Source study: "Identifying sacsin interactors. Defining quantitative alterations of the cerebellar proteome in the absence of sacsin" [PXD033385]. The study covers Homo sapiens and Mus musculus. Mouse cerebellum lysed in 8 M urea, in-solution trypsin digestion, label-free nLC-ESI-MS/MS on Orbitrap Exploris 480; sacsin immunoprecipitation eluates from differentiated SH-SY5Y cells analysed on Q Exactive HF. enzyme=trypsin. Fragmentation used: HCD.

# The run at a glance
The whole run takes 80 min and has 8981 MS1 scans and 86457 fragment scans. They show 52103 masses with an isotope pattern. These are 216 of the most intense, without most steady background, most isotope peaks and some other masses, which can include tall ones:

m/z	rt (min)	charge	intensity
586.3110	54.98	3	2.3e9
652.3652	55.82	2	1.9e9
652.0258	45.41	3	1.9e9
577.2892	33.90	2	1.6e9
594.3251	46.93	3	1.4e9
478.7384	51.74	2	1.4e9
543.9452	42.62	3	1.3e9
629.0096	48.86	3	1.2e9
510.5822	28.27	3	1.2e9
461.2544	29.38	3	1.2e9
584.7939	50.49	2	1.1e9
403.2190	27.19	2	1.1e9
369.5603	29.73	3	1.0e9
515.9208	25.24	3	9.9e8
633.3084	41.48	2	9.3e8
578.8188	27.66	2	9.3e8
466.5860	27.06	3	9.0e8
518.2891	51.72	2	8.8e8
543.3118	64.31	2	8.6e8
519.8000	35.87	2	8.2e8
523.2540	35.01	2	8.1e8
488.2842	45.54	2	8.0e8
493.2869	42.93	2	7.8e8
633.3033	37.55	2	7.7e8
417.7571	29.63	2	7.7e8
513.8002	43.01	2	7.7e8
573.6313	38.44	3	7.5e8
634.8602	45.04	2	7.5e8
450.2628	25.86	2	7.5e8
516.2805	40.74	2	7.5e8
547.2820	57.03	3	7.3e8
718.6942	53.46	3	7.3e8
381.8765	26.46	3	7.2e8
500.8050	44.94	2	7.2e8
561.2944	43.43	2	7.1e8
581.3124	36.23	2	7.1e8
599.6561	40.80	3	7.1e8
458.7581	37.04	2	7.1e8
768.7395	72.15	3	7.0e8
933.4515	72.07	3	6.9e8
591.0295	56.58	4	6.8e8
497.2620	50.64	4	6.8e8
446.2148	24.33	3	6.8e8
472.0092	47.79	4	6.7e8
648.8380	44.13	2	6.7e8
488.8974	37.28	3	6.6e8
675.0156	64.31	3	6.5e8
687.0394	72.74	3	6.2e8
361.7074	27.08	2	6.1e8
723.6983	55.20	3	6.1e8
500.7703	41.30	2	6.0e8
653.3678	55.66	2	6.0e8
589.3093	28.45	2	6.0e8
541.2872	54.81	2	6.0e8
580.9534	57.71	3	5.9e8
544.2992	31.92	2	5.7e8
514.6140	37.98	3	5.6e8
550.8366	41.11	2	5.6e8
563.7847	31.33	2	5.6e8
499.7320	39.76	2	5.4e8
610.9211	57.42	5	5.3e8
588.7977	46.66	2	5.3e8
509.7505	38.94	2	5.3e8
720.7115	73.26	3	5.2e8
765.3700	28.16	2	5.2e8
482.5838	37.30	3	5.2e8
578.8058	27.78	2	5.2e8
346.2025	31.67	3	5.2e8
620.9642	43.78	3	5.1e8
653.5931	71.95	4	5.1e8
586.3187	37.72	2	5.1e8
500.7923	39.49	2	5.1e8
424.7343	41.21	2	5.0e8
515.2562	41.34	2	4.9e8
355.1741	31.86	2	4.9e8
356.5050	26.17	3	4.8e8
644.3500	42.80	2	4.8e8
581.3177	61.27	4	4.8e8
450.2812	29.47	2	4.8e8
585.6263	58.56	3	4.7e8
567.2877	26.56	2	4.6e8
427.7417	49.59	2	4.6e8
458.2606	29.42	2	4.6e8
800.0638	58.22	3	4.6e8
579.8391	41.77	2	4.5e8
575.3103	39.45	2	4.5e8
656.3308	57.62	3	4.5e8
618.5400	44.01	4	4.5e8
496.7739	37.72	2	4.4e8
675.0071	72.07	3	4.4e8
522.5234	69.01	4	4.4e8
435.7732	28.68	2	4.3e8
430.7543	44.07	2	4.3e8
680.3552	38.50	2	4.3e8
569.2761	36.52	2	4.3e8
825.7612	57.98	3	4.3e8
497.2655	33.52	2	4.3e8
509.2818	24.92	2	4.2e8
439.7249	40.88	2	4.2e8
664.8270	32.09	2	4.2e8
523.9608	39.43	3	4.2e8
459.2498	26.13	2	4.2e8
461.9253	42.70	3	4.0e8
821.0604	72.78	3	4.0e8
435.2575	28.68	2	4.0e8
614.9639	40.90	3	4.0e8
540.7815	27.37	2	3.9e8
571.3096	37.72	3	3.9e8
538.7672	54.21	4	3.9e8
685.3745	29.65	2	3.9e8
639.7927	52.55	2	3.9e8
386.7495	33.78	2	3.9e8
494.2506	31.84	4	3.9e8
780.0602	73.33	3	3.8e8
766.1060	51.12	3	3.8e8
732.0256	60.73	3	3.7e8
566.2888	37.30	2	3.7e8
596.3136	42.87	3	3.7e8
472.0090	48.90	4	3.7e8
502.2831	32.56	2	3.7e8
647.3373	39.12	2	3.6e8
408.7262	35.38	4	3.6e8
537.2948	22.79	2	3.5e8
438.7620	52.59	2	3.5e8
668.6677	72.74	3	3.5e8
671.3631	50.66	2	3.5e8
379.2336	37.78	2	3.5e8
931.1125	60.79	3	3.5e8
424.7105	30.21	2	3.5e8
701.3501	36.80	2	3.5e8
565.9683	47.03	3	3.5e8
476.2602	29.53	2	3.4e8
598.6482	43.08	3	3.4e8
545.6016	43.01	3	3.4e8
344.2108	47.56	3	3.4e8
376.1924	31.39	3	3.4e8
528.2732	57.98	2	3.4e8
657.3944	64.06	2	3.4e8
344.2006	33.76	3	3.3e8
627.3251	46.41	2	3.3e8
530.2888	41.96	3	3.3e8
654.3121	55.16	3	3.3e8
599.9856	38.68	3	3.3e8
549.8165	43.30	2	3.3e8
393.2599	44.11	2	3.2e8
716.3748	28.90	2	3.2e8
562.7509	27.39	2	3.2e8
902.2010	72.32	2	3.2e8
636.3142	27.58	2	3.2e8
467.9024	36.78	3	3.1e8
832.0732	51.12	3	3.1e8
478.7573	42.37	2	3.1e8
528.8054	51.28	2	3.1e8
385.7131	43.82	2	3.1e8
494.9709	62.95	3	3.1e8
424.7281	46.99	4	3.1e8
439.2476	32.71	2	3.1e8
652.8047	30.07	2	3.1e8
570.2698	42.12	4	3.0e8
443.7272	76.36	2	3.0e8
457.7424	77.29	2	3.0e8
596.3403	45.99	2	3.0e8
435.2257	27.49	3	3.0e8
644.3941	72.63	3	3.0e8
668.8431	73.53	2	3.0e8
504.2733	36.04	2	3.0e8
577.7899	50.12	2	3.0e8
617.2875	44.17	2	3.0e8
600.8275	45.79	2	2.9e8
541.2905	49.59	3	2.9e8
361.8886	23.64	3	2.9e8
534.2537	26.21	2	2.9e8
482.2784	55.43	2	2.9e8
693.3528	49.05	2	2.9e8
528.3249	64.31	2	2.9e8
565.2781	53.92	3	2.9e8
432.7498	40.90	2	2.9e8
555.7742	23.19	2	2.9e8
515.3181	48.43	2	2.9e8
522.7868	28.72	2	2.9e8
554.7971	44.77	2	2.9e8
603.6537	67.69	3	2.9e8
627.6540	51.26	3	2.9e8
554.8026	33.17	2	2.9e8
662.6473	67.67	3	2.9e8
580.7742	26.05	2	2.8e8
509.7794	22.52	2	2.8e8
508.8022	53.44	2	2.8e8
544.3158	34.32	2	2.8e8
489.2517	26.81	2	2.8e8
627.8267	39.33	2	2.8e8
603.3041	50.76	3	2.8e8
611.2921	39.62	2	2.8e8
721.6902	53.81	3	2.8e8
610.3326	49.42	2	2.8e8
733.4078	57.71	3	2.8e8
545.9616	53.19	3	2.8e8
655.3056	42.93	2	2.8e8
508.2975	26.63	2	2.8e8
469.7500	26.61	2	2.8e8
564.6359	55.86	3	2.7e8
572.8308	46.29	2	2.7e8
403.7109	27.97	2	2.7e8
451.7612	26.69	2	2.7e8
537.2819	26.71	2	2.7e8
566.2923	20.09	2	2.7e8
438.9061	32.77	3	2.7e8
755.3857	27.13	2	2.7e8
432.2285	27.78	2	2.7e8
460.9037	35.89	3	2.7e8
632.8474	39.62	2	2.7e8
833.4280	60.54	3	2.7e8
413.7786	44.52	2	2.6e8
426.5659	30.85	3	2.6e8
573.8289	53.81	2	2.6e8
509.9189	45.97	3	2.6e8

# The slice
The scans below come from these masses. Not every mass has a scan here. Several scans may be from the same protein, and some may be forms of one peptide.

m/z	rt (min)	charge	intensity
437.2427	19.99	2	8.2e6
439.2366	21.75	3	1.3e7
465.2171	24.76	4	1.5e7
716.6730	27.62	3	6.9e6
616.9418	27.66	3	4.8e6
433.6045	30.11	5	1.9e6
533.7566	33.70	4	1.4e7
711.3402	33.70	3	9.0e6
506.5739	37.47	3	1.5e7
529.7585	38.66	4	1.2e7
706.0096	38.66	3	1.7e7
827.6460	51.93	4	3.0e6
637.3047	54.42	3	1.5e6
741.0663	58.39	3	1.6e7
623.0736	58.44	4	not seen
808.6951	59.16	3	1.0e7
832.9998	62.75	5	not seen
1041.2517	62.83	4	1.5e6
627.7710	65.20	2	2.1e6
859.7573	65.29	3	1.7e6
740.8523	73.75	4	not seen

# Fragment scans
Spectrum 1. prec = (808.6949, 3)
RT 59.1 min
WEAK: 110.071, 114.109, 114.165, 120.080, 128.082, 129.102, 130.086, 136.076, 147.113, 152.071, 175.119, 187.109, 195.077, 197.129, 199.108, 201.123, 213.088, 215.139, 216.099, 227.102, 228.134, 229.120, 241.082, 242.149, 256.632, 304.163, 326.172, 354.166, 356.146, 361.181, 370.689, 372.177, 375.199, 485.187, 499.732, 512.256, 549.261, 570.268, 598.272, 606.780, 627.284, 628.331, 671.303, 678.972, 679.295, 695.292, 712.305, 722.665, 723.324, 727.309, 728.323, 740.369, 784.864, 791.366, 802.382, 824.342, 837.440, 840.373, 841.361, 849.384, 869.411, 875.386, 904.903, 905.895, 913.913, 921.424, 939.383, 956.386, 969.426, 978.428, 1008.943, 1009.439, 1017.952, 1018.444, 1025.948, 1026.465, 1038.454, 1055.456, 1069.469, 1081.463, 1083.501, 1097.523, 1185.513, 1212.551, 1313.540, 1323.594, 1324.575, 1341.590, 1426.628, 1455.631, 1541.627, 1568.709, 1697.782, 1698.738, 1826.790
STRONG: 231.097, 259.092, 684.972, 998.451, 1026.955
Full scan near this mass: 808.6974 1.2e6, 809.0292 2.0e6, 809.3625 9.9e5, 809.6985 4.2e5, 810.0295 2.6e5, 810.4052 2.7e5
Interpretation: EEIPEEELNEDVEEIDHAER, probability 0.99
Peak assignments: Imm-H (110.071), y1 (175.119), int. PE-CO (199.108), int. VE-CO (201.123), int. PE (227.102), int. LN (228.134), int. VE (229.120), a2 (231.097), b2-H2O (241.082), y4++ (256.632), b2 (259.092), y2 (304.163), b3-H2O (354.166), int. PEE (356.146), y6++ (370.689), b3 (372.177), y3 (375.199), int. PEEE (485.187), y8++ (499.732), y4 (512.256), y9++ (549.261), b5 (598.272), y10++ (606.780), y5 (627.284), y11++ (671.303), y17+++ (684.972), y18+++ (722.665), b6 (727.309), y12++ (728.323), y6 (740.369), y13++ (784.864), y14-H2O++ (840.373), y14++ (849.384), y7 (869.411), y15-H2O++ (904.903), y15++ (913.913), b8 (969.426), y16++ (978.428), y8 (998.451), y17-H2O++ (1017.952), y17-NH3++ (1018.444), y17++ (1026.955), b9 (1083.501), y9 (1097.523), y11-H2O (1323.594), y11-NH3 (1324.575), y11 (1341.590), b12 (1426.628), y12 (1455.631), y13 (1568.709), y14 (1697.782), y15 (1826.790)

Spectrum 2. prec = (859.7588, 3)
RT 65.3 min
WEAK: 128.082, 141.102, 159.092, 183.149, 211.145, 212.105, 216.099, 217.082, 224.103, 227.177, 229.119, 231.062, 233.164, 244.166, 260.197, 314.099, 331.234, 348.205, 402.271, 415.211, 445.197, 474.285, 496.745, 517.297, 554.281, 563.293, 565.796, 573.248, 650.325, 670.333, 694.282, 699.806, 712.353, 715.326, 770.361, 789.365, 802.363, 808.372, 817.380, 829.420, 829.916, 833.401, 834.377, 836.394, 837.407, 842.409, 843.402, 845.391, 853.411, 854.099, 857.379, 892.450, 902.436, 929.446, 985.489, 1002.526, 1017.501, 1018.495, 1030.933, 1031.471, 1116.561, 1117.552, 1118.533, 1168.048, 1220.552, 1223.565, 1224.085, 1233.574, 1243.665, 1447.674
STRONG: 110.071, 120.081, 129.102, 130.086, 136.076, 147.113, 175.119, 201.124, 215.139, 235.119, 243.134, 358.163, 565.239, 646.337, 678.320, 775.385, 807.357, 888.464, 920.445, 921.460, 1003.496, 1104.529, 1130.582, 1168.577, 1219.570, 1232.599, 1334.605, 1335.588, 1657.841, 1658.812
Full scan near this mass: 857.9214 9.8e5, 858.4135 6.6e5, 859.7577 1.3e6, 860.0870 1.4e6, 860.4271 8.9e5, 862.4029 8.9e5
Interpretation: IEDSQPHIPLIDDTDLEEDAALK, probability 0.99
Peak assignments: Imm-H (110.071), y1-H2O (129.102), y1-NH3 (130.086), y1 (147.113), int. IP-CO (183.149), int. ID-CO (201.124), int. IP (211.145), a2 (215.139), int. SQ (216.099), int. DT (217.082), int. LI (227.177), int. ID (229.119), int. DD (231.062), int. PH (235.119), b2 (243.134), y2 (260.197), y3 (331.234), int. PHI (348.205), b3 (358.163), y4 (402.271), b4 (445.197), y5 (517.297), int. PLIDD (554.281), b10++ (565.796), b5 (573.248), y6 (646.337), y13-H2O++ (715.326), y7 (775.385), b7-H2O (789.365), b7 (807.357), y15++ (829.420), y15++ iso1 (829.916), b15-H2O++ (836.394), b15++ (845.391), y8 (888.464), a8 (892.450), b8-H2O (902.436), b8 (920.445), y9-H2O (985.489), y9 (1003.496), b9 (1017.501), y10 (1104.529), b10 (1130.582), y21++ (1168.048), y11 (1219.570), y22-H2O++ (1223.565), y22-NH3++ (1224.085), y22++ (1232.599), b11 (1243.665), y12 (1334.605), y13 (1447.674), y15 (1657.841)

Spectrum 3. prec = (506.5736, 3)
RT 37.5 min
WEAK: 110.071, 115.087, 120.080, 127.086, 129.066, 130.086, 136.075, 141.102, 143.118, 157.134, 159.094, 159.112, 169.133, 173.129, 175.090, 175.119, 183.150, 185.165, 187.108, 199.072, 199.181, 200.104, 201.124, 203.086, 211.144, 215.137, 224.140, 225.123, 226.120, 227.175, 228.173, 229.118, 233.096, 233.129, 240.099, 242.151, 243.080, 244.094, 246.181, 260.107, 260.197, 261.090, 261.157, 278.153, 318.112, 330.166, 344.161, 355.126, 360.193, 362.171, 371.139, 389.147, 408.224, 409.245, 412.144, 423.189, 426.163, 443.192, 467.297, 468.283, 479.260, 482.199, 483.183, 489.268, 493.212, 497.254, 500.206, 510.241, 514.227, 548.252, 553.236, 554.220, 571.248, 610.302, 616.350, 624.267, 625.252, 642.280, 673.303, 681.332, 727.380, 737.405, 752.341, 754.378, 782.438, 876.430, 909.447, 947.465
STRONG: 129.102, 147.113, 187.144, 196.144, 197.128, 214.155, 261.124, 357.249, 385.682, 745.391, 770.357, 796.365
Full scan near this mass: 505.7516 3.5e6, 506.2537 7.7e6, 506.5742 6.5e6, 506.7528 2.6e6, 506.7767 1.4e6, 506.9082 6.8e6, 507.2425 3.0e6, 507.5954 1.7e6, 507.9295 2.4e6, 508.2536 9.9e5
Interpretation: QQDGAAAMEMQPLK, probability 0.99
Peak assignments: y1-H2O (129.102), y1-NH3 (130.086), y1 (147.113), int. GAA (200.104), b2-NH3 (240.099), int. DGA (244.094), y2 (260.197), b3-NH3 (355.126), y3 (357.249), int. EMQ-H2O (371.139), int. EMQ (389.147), b4-NH3 (412.144), y4-H2O (467.297), y4-NH3 (468.283), b5-H2O (482.199), b5-NH3 (483.183), b5 (500.206), b6-H2O (553.236), b6-NH3 (554.220), b6 (571.248), y5 (616.350), b7-H2O (624.267), b7-NH3 (625.252), b7 (642.280), y6-H2O (727.380), y6 (745.391), y7 (876.430), y8 (947.465)

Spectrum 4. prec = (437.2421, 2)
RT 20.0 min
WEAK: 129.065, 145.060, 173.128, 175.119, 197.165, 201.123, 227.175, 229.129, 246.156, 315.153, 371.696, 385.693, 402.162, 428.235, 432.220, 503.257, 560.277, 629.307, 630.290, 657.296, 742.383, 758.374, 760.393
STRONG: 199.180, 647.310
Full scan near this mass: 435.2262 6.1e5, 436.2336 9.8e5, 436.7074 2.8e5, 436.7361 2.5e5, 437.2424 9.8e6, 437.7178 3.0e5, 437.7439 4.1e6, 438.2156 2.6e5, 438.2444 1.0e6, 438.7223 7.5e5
Interpretation: ILSGAGEAR, probability 0.99
Peak assignments: int. GA (129.065), int. SG (145.060), int. LS-CO (173.128), y1 (175.119), a2 (199.180), int. LS (201.123), b2 (227.175), y2-NH3 (229.129), y2 (246.156), y7-H2O++ (315.153), y8-H2O++ (371.696), precursor-H2O++ (428.235), y4 (432.220), y5 (503.257), y6 (560.277), y7 (647.310), y8-H2O (742.383), y8 (760.393)

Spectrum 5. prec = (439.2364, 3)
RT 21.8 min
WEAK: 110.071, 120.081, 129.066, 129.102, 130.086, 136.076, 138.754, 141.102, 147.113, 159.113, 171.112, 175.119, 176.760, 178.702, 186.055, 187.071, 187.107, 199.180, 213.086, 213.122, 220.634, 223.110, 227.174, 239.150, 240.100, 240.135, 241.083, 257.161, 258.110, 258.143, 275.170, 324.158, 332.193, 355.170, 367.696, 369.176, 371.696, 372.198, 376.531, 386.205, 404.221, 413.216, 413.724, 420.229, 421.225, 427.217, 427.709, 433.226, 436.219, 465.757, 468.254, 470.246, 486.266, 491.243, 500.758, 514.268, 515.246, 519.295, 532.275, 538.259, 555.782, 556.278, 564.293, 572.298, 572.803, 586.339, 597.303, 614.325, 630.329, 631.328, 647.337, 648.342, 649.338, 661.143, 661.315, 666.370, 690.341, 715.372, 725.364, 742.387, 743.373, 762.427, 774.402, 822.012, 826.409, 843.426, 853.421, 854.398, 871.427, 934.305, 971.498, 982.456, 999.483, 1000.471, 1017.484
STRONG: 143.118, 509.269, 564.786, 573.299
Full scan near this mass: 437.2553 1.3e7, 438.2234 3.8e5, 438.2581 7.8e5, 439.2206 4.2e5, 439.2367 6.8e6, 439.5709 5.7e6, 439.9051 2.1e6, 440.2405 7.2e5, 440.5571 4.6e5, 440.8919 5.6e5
Interpretation: GLQSRIEQEQK, probability 0.99
Peak assignments: y1-H2O (129.102), y1-NH3 (130.086), a2 (143.118), y1 (147.113), b2 (171.112), int. EQ-H2O (240.100), y2-H2O (257.161), int. EQ (258.110), y2-NH3 (258.143), y2 (275.170), b4-NH3 (369.176), int. QSR (372.198), b4 (386.205), y3 (404.221), y10+++ (420.229), precursor-H2O+++ (433.226), y7++ (465.757), int. SRIE (486.266), y8-NH3++ (500.758), y8++ (509.269), y4-H2O (514.268), y4-NH3 (515.246), y4 (532.275), y9-H2O++ (564.293), y9-NH3++ (564.786), y9++ (573.299), y5 (661.315), y6 (774.402)

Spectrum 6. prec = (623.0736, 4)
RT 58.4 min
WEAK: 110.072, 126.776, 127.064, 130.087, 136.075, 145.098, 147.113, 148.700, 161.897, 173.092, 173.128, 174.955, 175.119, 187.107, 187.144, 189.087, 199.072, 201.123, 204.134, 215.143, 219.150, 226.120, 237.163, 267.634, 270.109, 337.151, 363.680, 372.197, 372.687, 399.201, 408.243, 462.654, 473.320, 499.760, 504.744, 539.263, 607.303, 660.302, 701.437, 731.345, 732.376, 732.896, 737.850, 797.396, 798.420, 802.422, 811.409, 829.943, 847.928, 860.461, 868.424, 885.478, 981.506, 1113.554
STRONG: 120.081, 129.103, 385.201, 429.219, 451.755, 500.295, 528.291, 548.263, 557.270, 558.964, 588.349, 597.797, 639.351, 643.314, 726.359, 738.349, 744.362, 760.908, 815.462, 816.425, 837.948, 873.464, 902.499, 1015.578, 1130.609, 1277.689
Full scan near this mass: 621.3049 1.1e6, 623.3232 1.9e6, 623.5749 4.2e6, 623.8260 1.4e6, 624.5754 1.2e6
Interpretation: RGTGGVDTAAT[Dehydrated]GSVFDISNLDRLGK, probability 0.80
Peak assignments: Imm-F (120.081), y1-H2O (129.103), y1-NH3 (130.087), int. TA-CO (145.098), y1 (147.113), int. TA (173.092), int. IS-CO (173.128), y2-NH3 (187.107), int. IS (201.123), y2 (204.134), int. AAT[Dehydrated] (226.120), y4++ (237.163), b8-H2O++ (363.680), b4 (372.197), b8++ (372.687), b9-H2O++ (399.201), y7++ (408.243), b5 (429.219), y8++ (451.755), y4 (473.320), a6 (500.295), b12-H2O++ (504.744), b6 (528.291), b13-H2O++ (548.263), b13++ (557.270), y16+++ (558.964), y5 (588.349), b14-H2O++ (597.797), y11++ (639.351), b7 (643.314), y6 (701.437), b8-H2O (726.359), b16++ (737.850), b16++ iso1 (738.349), b8 (744.362), y14++ (760.908), b9-H2O (797.396), y15++ (802.422), y7 (815.462), y16++ (837.948), b10-H2O (868.424), y17++ (873.464), y8-NH3 (885.478), y8 (902.499), y19++ (981.506), y9 (1015.578), y10 (1130.609), y11 (1277.689)

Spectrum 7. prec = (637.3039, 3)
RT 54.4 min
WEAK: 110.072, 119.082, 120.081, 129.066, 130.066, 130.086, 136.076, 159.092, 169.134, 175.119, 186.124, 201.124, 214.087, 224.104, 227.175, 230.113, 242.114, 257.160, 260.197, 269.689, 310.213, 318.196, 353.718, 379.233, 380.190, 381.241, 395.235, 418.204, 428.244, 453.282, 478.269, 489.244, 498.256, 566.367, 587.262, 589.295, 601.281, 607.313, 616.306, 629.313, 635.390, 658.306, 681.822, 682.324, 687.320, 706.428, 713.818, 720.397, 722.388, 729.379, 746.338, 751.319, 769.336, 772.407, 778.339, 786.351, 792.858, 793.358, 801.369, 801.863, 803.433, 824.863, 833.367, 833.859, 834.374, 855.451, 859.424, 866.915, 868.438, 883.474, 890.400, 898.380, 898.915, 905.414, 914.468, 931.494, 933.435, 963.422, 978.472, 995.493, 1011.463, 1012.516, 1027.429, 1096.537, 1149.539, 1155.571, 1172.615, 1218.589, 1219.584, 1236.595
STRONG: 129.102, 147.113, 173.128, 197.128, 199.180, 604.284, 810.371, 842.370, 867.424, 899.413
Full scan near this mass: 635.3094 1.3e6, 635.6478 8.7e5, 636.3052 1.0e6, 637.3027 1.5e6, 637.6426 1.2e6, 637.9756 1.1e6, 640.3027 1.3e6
Interpretation: LIQERGWEFM[Oxidation]WNER, probability 0.99
Peak assignments: Imm-F (120.081), Imm-W (159.092), y1 (175.119), a2 (199.180), b2 (227.175), y3 (418.204), b8-NH3++ (498.256), y4-NH3 (587.262), y4 (604.284), y10-CH4SO++ (681.822), y10-CH4SO++ iso1 (682.324), y5-CH4SO (687.320), y10++ (713.818), y11-CH4SO++ (746.338), y5 (751.319), y11-H2O++ (769.336), y11++ (778.339), y12-CH4SO++ (810.371), y12-H2O++ (833.367), y12-NH3++ (833.859), y12++ (842.370), y13-CH4SO++ (866.915), y13-CH4SO++ iso1 (867.424), b7 (883.474), y13-NH3++ (890.400), y6 (898.380), y13++ (898.915), y13++ iso1 (899.413), b8-NH3 (995.493), b8 (1012.516), y7 (1027.429)

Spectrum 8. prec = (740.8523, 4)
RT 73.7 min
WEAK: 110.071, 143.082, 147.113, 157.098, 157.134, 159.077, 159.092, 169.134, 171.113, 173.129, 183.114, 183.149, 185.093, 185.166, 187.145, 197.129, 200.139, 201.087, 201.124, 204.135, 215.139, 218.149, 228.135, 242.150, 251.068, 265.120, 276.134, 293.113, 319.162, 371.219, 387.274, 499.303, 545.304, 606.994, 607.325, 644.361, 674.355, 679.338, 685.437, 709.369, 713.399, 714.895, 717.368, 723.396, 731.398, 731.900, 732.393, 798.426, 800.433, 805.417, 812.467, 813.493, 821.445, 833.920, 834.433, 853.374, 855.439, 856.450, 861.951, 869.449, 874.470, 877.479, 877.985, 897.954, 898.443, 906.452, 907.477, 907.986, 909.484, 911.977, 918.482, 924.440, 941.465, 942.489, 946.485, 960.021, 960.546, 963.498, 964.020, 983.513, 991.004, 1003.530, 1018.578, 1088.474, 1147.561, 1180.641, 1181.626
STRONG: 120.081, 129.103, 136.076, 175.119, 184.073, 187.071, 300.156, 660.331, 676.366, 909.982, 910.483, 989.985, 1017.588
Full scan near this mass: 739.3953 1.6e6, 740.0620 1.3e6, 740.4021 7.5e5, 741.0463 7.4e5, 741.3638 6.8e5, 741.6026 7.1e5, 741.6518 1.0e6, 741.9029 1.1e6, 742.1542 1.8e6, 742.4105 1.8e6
Interpretation: TVGM[Oxidation]VAGDEETYEVFAELFDPVIQER, probability 0.90
Peak assignments: Imm-F (120.081), Imm-Y (136.076), a2 (173.129), y1 (175.119), b2-H2O (183.114), b2 (201.124), int. VAG (228.135), y6++ (371.219), y4 (545.304), y5 (644.361), y12++ (732.393), y7 (856.450), y8 (1003.530), b11-H2O (1088.474)

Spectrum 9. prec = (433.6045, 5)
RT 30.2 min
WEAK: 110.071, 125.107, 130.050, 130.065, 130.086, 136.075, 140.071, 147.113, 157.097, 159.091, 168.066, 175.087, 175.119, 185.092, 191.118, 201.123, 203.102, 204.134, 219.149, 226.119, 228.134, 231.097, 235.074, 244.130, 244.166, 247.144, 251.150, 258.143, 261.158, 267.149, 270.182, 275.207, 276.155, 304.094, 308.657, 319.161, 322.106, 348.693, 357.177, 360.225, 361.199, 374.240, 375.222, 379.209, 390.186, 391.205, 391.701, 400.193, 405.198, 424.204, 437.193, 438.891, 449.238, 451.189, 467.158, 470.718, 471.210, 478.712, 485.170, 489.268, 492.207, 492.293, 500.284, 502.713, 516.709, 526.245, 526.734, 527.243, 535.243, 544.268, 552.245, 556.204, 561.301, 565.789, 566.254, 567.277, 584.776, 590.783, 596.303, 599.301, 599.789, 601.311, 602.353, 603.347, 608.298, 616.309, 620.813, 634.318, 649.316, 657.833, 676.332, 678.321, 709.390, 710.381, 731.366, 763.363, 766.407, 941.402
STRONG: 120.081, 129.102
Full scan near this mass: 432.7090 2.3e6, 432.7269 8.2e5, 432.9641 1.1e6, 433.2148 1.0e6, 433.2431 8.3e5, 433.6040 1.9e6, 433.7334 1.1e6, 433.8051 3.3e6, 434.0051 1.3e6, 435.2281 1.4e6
Interpretation: M[Oxidation]SSYAFFVQTC[Carbamidomethyl]REEHKK, probability 0.99
Peak assignments: Imm-H (110.071), Imm-F (120.081), y1-H2O (129.102), y1-NH3 (130.086), Imm-Y (136.075), y1 (147.113), b2 (235.074), y2 (275.207), y6+++ (276.155), b3-H2O (304.094), b3 (322.106), y10+++ (438.891), b4-H2O (467.158), b4 (485.170), b5-CH4SO (492.207), y8++ (544.268), b5 (556.204), y9-NH3++ (599.789), y9++ (608.298), y10-NH3++ (649.316), y10++ (657.833), y11++ (731.366)
Looks chimeric with: VGLFSSQK, charge 2, m/z 433.24; its peaks: b2 (157.097), b3 (270.182), y4 (449.238), y5 (596.303), y6 (709.390), y7 (766.407)

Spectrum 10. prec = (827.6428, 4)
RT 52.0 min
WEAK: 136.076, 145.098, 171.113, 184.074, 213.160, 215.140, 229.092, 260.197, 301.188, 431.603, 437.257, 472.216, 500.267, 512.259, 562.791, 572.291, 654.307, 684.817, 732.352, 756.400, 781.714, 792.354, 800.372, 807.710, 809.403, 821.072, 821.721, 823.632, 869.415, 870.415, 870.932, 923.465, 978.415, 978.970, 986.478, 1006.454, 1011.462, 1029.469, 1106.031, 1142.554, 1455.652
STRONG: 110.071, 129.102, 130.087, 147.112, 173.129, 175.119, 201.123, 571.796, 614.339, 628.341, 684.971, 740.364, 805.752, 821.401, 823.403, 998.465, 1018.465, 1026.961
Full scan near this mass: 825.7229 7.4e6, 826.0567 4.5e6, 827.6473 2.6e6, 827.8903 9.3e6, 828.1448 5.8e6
Compared with scan 1, the neutral mass is about 883.48 Da heavier. Recurring here: that scan's y4, y6, y7, y8, y12, y16++, y17++ and y17+++.
Interpretation: EAGRLTQKEEIPEEELNEDVEEIDHAER, probability 0.90
Peak assignments: Imm-H (110.071), y1 (175.119), y4 (512.259), b10-H2O++ (562.791), b10++ (571.796), b6 (628.341), y17+++ (684.971), y6 (740.364), b7 (756.400), precursor-NH3++++ (823.403), y7 (869.415), b15++ (870.415), y16++ (978.415), y8 (998.465), y17++ (1026.961), b19++ (1106.031), y12 (1455.652)

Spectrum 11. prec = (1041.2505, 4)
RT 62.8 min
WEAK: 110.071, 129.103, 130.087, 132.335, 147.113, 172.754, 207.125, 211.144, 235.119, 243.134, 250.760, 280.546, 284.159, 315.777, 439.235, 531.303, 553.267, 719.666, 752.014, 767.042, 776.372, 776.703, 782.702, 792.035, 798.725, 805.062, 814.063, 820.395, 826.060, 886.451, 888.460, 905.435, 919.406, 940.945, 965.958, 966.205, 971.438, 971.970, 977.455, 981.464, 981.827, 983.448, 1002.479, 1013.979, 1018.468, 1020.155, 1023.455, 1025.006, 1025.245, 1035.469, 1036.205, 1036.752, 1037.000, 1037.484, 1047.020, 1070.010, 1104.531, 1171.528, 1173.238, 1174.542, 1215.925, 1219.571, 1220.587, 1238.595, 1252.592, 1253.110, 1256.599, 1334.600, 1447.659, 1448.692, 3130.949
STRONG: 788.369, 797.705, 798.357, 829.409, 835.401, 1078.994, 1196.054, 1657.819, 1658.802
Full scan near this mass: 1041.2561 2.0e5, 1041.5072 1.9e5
Interpretation: TSIHNFM[Oxidation]AHPEFRIEDSQPHIPLIDDTDLEEDAALK at M+1, probability 0.80 or TSIHNFMAH[Oxidation]PEFRIEDSQPHIPLIDDTDLEEDAALK at M+1, probability 0.05
Peak assignments (first sequence): Imm-H (110.071), y1-H2O (129.103), y1-NH3 (130.087), y1 (147.113), int. HP-CO (207.125), int. IP (211.144), int. HP (235.119), int. IE (243.134), b3-H2O (284.159), b4 (439.235), b5 (553.267), b18+++ (719.666), b19+++ (752.014), b20+++ (797.705), y15-H2O++ (820.395), y15++ (829.409), b21+++ (835.401), y8 (888.460), b23+++ (905.435), b16++ (971.438), b25+++ (981.464), precursor-CH4SO++++ (1025.006), precursor-NH3++++ (1036.752), precursor-NH3++++ iso1 (1037.000), b18-H2O++ (1070.010), b18++ (1078.994), y10 (1104.531), b20++ (1196.054), y11 (1219.571), b21++ (1252.592), y12 (1334.600), y13 (1447.659), y15 (1657.819)

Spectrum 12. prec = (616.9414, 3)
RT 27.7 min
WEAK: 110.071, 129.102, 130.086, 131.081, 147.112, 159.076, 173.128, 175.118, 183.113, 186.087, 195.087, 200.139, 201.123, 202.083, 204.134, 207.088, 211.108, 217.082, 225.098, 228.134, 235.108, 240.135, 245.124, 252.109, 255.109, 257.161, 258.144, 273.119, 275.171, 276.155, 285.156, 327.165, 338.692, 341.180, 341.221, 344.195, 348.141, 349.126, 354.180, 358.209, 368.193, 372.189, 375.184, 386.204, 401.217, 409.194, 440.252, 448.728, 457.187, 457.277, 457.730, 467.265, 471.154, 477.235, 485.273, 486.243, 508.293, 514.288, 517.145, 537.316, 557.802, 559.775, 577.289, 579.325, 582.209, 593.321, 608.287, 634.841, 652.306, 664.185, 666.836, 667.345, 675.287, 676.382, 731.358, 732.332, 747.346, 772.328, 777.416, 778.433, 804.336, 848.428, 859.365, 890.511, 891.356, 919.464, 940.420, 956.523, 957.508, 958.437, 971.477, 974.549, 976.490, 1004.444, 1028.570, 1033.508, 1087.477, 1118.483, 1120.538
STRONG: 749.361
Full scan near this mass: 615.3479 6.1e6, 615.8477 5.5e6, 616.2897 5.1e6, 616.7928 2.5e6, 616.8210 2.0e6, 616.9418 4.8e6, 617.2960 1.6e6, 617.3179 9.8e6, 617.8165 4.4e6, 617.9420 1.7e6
Interpretation: HNNC[Trioxidation]M[Oxidation]ASHLTPAVYAR, probability 0.90
Peak assignments: Imm-H (110.071), y1 (175.118), b2 (252.109), y6++ (338.692), b3-H2O (348.141), b3-NH3 (349.126), b8-H2O++ (471.154), y4 (508.293), y9++ (514.288), b4 (517.145), y10++ (557.802), y5 (579.325), y11++ (593.321), y12-CH4SO++ (634.841), b5 (664.185), y12++ (666.836), y6 (676.382), y7 (777.416), y8 (890.511)

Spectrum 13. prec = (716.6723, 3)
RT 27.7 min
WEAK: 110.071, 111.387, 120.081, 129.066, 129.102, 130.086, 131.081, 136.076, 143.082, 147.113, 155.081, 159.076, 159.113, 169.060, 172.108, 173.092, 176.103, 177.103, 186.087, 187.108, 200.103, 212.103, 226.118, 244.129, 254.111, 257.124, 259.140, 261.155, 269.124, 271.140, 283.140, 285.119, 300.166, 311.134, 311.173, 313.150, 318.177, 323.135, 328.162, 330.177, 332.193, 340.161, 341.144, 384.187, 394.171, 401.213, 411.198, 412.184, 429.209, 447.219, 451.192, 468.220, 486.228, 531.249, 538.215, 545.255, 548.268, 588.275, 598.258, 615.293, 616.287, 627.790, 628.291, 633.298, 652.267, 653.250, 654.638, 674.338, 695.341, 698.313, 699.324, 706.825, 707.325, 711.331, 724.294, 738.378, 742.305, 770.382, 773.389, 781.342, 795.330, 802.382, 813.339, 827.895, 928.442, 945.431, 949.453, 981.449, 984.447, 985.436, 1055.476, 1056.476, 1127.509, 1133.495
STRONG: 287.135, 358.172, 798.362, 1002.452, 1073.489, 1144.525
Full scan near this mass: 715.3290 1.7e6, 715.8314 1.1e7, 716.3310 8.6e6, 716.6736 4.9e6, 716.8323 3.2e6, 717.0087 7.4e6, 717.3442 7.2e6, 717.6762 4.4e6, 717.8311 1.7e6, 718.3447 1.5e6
Interpretation: SVDKDPM[Oxidation]LLSGTHVM[Oxidation]EGSGR, probability 0.60
Peak assignments: Imm-H (110.071), a2 (159.113), b2 (187.108), b6-NH3++ (313.150), y9-H2O++ (486.228), b5 (545.255), y6-CH4SO (588.275), y12-NH3++ (615.293), y6 (652.267), y18+++ (654.638), precursor-CH4SO+++ (695.341), y15-CH4SO++ (770.382), y15++ (802.382), y18-CH4SO++ (949.453), y18++ (981.449), y11 (1133.495)
Looks chimeric with: TGQAAGFSYTDANK, charge 2, m/z 715.83; its peaks: y1 (147.113), b2 (159.076), y2 (261.155), b3 (287.135), y3 (332.193), b4 (358.172), b5 (429.209), y4 (447.219), y5 (548.268), b7 (633.298), y6 (711.331), y7 (798.362), y8 (945.431), y9 (1002.452), y10 (1073.489), y11 (1144.525)

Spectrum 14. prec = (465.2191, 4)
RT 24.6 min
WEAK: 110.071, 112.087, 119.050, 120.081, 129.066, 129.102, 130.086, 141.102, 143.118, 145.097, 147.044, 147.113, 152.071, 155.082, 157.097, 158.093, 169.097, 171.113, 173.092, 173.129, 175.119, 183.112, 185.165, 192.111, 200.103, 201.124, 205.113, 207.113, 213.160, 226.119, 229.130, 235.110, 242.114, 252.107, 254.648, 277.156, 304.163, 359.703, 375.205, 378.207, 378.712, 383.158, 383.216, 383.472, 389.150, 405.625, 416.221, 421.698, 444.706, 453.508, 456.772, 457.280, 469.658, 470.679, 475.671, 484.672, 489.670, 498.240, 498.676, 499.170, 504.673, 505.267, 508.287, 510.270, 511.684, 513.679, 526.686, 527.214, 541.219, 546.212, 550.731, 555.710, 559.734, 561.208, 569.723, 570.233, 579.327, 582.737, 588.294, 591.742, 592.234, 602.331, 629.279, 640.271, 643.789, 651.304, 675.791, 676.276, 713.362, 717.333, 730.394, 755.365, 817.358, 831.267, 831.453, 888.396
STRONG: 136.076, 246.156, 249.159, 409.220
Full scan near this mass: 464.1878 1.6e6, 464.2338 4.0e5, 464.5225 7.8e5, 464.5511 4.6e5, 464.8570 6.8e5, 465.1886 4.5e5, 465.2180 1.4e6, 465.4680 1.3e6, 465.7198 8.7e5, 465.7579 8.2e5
Against scan 12, the neutral mass is about 9.04 Da heavier. Recurring here: scan 12's b2, y1, y4 and y5.
Interpretation: HNNC[Carbamidomethyl]M[Oxidation]ASHLTPAVYAR, probability 0.99
Peak assignments: Imm-H (110.071), Imm-R-NH3 (112.087), Imm-Y (136.076), int. PA-CO (141.102), int. AV-CO (143.118), y1-NH3 (158.093), int. PA (169.097), int. AV (171.113), y1 (175.119), y3++ (205.113), int. YA-CO (207.113), y2-NH3 (229.130), int. YA (235.110), y2 (246.156), b2 (252.107), y4++ (254.648), y3 (409.220), b8-H2O++ (475.671), b8++ (484.672), y13+++ (498.240), y4 (508.287), b9++ (541.219), y5 (579.327), b10-H2O++ (582.737), b10++ (591.742), b11++ (640.271), b12++ (675.791)

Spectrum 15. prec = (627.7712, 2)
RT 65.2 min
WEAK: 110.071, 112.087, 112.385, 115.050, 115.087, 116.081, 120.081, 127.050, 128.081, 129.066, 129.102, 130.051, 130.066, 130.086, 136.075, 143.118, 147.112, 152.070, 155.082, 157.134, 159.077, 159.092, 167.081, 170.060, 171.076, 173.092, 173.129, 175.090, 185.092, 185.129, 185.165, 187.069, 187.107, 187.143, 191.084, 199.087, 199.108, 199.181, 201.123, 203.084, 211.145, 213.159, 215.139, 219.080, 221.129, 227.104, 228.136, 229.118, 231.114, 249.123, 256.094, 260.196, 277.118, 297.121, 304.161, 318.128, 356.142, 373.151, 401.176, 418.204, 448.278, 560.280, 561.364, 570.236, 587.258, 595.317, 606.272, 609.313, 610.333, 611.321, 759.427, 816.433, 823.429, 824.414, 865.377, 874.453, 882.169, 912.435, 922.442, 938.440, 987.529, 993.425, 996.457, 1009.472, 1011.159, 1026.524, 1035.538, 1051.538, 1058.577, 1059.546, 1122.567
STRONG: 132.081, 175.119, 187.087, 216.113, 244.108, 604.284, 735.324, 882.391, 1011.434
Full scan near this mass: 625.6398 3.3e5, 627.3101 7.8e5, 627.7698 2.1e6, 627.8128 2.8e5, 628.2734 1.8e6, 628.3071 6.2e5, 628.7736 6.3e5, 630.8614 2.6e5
Relative to scan 7, the neutral mass is about 655.36 Da lighter. Shared peaks include that scan's y1, y3 and y4.
Interpretation: GWEFMWNER, probability 0.99
Peak assignments: Imm-R-NH3 (112.087), Imm-F (120.081), Imm-W (159.092), y1 (175.119), a2 (216.113), b2 (244.108), int. EF-CO (249.123), int. EF (277.118), y2 (304.161), int. MW (318.128), b3 (373.151), y3-NH3 (401.176), y3 (418.204), y4-NH3 (587.258), y4 (604.284), y5 (735.324), y6 (882.391), y7-H2O (993.425), y7 (1011.434)

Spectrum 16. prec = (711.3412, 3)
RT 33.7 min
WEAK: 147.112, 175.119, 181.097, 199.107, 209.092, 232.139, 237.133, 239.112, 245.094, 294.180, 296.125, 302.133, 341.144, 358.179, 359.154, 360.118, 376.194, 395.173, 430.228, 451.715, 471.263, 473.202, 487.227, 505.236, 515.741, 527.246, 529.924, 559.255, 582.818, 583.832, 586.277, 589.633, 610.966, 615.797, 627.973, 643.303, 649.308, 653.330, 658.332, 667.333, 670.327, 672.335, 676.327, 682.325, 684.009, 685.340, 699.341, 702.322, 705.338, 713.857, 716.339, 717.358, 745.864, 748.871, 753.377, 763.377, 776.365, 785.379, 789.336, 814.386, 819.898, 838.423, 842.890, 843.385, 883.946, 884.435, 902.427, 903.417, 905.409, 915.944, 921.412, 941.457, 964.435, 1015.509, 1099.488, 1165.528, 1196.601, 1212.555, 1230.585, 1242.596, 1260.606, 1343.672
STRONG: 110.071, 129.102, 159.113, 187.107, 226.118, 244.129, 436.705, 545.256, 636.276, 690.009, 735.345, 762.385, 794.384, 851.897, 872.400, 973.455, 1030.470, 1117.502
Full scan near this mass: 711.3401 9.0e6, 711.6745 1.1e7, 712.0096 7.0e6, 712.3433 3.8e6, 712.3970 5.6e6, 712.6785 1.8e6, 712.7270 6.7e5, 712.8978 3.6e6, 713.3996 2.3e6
Interpretation: SVDKDPM[Oxidation]LLSGTHVMEGSGR, probability 0.99
Peak assignments: Imm-H (110.071), a2 (159.113), y1 (175.119), b2 (187.107), y2 (232.139), int. HV (237.133), int. TH (239.112), int. DK (244.129), int. PM[Oxidation] (245.094), b3 (302.133), y4-H2O (358.179), int. DKD (359.154), y4 (376.194), b7++ (395.173), b4 (430.228), y8++ (436.705), b8++ (451.715), int. PM[Oxidation]LL (471.263), int. DPM[Oxidation]L (473.202), y9++ (487.227), y5 (505.236), y10++ (515.741), b5-H2O (527.246), b5 (545.256), y11++ (559.255), y17+++ (610.966), y12++ (615.797), y6 (636.276), y18+++ (649.308), y13++ (672.335), precursor-CH4SO+++ (690.009), b13++ (699.341), precursor-H2O+++ (705.338), y14-CH4SO++ (713.857), y7 (735.345), y14++ (745.864), b14++ (748.871), y15-CH4SO++ (762.385), y15-H2O++ (785.379), b7 (789.336), y15++ (794.384), b15++ (814.386), y16-CH4SO++ (819.898), b8-CH4SO (838.423), y16-H2O++ (842.890), y16-NH3++ (843.385), y16++ (851.897), y8 (872.400), y17-CH4SO++ (883.946), b8 (902.427), y17++ (915.944), y9 (973.455), b9 (1015.509), y10 (1030.470), y11-H2O (1099.488), y11 (1117.502), y12 (1230.585), b12-H2O (1242.596), b12 (1260.606), y13 (1343.672)

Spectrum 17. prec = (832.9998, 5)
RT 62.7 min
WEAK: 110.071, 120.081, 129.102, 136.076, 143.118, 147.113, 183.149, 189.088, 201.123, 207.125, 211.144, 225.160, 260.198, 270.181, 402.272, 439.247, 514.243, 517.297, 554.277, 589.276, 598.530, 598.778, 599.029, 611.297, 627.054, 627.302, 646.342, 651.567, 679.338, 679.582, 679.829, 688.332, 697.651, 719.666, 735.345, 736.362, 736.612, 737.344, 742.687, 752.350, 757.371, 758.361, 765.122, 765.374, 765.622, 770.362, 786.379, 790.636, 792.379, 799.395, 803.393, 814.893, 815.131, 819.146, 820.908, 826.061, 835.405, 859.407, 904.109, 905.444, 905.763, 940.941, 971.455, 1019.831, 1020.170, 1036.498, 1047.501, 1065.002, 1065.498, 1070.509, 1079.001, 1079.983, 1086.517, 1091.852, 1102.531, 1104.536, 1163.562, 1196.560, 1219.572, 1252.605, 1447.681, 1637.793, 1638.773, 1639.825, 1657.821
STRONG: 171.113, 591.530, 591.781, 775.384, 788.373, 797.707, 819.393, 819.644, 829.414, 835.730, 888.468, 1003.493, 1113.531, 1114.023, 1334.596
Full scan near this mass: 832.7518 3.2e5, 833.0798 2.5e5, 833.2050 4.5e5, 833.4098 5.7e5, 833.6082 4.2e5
Compared with scan 2, the neutral mass is about 1583.71 Da heavier. Recurring here: that scan's y8, y9, y10, y11, y12, y13, y15 and y15++.
Interpretation: TSIHNFM[Oxidation]AHPEFRIEDSQPHIPLIDDTDLEEDAALK, probability 0.90
Peak assignments: Imm-H (110.071), Imm-F (120.081), y1-H2O (129.102), y1 (147.113), b2 (189.088), y2 (260.198), y4 (402.272), y5 (517.297), y6 (646.342), b18+++ (719.666), y7-H2O (757.371), y7-NH3 (758.361), y7 (775.384), b20+++ (797.707), y15-NH3++ (820.908), y15++ (829.414), b21+++ (835.405), y8 (888.468), b23+++ (905.444), b16++ (971.455), y9 (1003.493), b26+++ (1019.831), b26+++ iso1 (1020.170), b18++ (1079.001), b28+++ (1091.852), y10 (1104.536), y11 (1219.572), b21++ (1252.605), y12 (1334.596), y13 (1447.681), y15-H2O (1639.825), y15 (1657.821)

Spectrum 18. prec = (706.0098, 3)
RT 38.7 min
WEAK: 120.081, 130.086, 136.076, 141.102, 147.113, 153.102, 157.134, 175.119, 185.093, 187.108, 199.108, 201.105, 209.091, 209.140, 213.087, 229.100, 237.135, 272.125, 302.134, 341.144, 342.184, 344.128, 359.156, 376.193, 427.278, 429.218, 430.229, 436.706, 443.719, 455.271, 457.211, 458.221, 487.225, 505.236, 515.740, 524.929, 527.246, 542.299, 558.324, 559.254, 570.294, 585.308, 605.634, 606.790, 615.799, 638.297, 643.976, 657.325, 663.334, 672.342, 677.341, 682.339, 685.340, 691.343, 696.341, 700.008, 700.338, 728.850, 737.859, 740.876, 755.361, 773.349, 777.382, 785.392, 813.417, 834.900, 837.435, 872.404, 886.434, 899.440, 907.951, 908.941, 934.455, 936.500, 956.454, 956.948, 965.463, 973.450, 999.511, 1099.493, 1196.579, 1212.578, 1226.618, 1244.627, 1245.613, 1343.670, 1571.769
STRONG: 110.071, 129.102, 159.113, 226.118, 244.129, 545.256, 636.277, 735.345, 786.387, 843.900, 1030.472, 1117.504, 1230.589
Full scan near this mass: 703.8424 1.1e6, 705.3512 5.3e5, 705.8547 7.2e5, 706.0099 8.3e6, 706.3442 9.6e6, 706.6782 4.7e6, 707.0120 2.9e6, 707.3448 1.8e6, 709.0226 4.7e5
Compared with scan 16, this peptide measures about 15.99 Da lighter. The peaks in common include scan 16's y10, y10++, y11, y11++, y12, y12++, y13 and y13++. Moved by the same mass, divided by the ion's charge: scan 16's b7 to 773.349, b8 to 886.434, b8++ to 443.719, b9 to 999.511, b12 to 1244.627.
Interpretation: SVDKDPMLLSGTHVMEGSGR, probability 0.99
Peak assignments: Imm-H (110.071), a2 (159.113), y1 (175.119), int. DP-CO (185.093), b2 (187.108), int. PM-CO (201.105), int. HV-CO (209.140), int. DP (213.087), int. PM (229.100), int. HV (237.135), int. DK (244.129), b3 (302.134), int. PML (342.184), int. DPM (344.128), int. DKD (359.156), y4 (376.193), b4 (430.229), y8++ (436.706), b8++ (443.719), int. PMLL (455.271), int. DPML (457.211), int. VDKD (458.221), y9++ (487.225), y5 (505.236), y10++ (515.740), b5-H2O (527.246), int. PMLLS (542.299), b5 (545.256), y11++ (559.254), y17+++ (605.634), y12-H2O++ (606.790), y12++ (615.799), y6 (636.277), y18+++ (643.976), y13-H2O++ (663.334), y13++ (672.342), b13-H2O++ (682.339), b13++ (691.343), precursor-H2O+++ (700.008), precursor-NH3+++ (700.338), y14-H2O++ (728.850), y7 (735.345), y14++ (737.859), b14++ (740.876), b7 (773.349), y15-H2O++ (777.382), y15++ (786.387), y16-H2O++ (834.900), y16++ (843.900), y8 (872.404), b8 (886.434), y17++ (907.951), y18-H2O++ (956.454), y18-NH3++ (956.948), y18++ (965.463), y9 (973.450), b9 (999.511), y10 (1030.472), y11-H2O (1099.493), y11 (1117.504), y12-H2O (1212.578), b12-H2O (1226.618), y12 (1230.589), b12 (1244.627), y13 (1343.670), y15 (1571.769)

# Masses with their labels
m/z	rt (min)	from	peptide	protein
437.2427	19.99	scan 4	ILSGAGEAR	Atp2b2
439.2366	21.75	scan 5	GLQSRIEQEQK	Atp2b2 (or a close relative)
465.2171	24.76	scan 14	HNNC[Carbamidomethyl]M[Oxidation]ASHLTPAVYAR	Ckmt1 (or a close relative)
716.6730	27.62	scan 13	SVDKDPM[Oxidation]LLSGTHVM[Oxidation]EGSGR (uncertain)	Atp2b2, if the peptide is right
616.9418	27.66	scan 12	HNNC[Trioxidation]M[Oxidation]ASHLTPAVYAR	Ckmt1 (or a close relative)
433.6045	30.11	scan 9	M[Oxidation]SSYAFFVQTC[Carbamidomethyl]REEHKK	Hmgb1 (or a close relative)
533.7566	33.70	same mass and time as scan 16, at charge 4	SVDKDPM[Oxidation]LLSGTHVMEGSGR	Atp2b2
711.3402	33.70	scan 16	SVDKDPM[Oxidation]LLSGTHVMEGSGR	Atp2b2
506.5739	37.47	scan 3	QQDGAAAMEMQPLK	Atp2b2
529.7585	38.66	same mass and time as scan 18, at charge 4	SVDKDPMLLSGTHVMEGSGR	Atp2b2
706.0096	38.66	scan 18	SVDKDPMLLSGTHVMEGSGR	Atp2b2
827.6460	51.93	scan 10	EAGRLTQKEEIPEEELNEDVEEIDHAER	Atp2b2
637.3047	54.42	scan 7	LIQERGWEFM[Oxidation]WNER	Ckmt1 (or a close relative)
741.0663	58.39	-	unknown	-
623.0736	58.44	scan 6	RGTGGVDTAAT[Dehydrated]GSVFDISNLDRLGK (uncertain)	Ckmt1, if the peptide is right
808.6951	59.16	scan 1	EEIPEEELNEDVEEIDHAER	Atp2b2
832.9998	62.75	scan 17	TSIHNFM[Oxidation]AHPEFRIEDSQPHIPLIDDTDLEEDAALK	Atp2b2
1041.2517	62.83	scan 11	TSIHNFM[Oxidation]AHPEFRIEDSQPHIPLIDDTDLEEDAALK at M+1 (site uncertain)	Atp2b2
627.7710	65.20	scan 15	GWEFMWNER	Ckmt1 (or a close relative)
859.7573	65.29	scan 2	IEDSQPHIPLIDDTDLEEDAALK	Atp2b2
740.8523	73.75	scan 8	TVGM[Oxidation]VAGDEETYEVFAELFDPVIQER	Ckmt1

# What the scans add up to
- Scans 1, 2, 3, 4, 5, 10, 11, 16, 17 and 18: 8 peptides of Plasma membrane calcium-transporting ATPase 2 (Atp2b2, Q9R0K7). These scans cover residues 181-191, 251-270, 305-318, 593-601, 1049-1076 and 1117-1152 of its 1198 residues. 1 of the peptides could also come from a close relative. Scan 13 may belong here too.
- Scans 7, 8, 12, 14 and 15: 4 peptides of Creatine kinase U-type, mitochondrial (Ckmt1, P30275). These scans cover residues 60-75, 105-130 and 297-310 of its 418 residues. 3 of the peptides could also come from a close relative. Scan 6 may belong here too.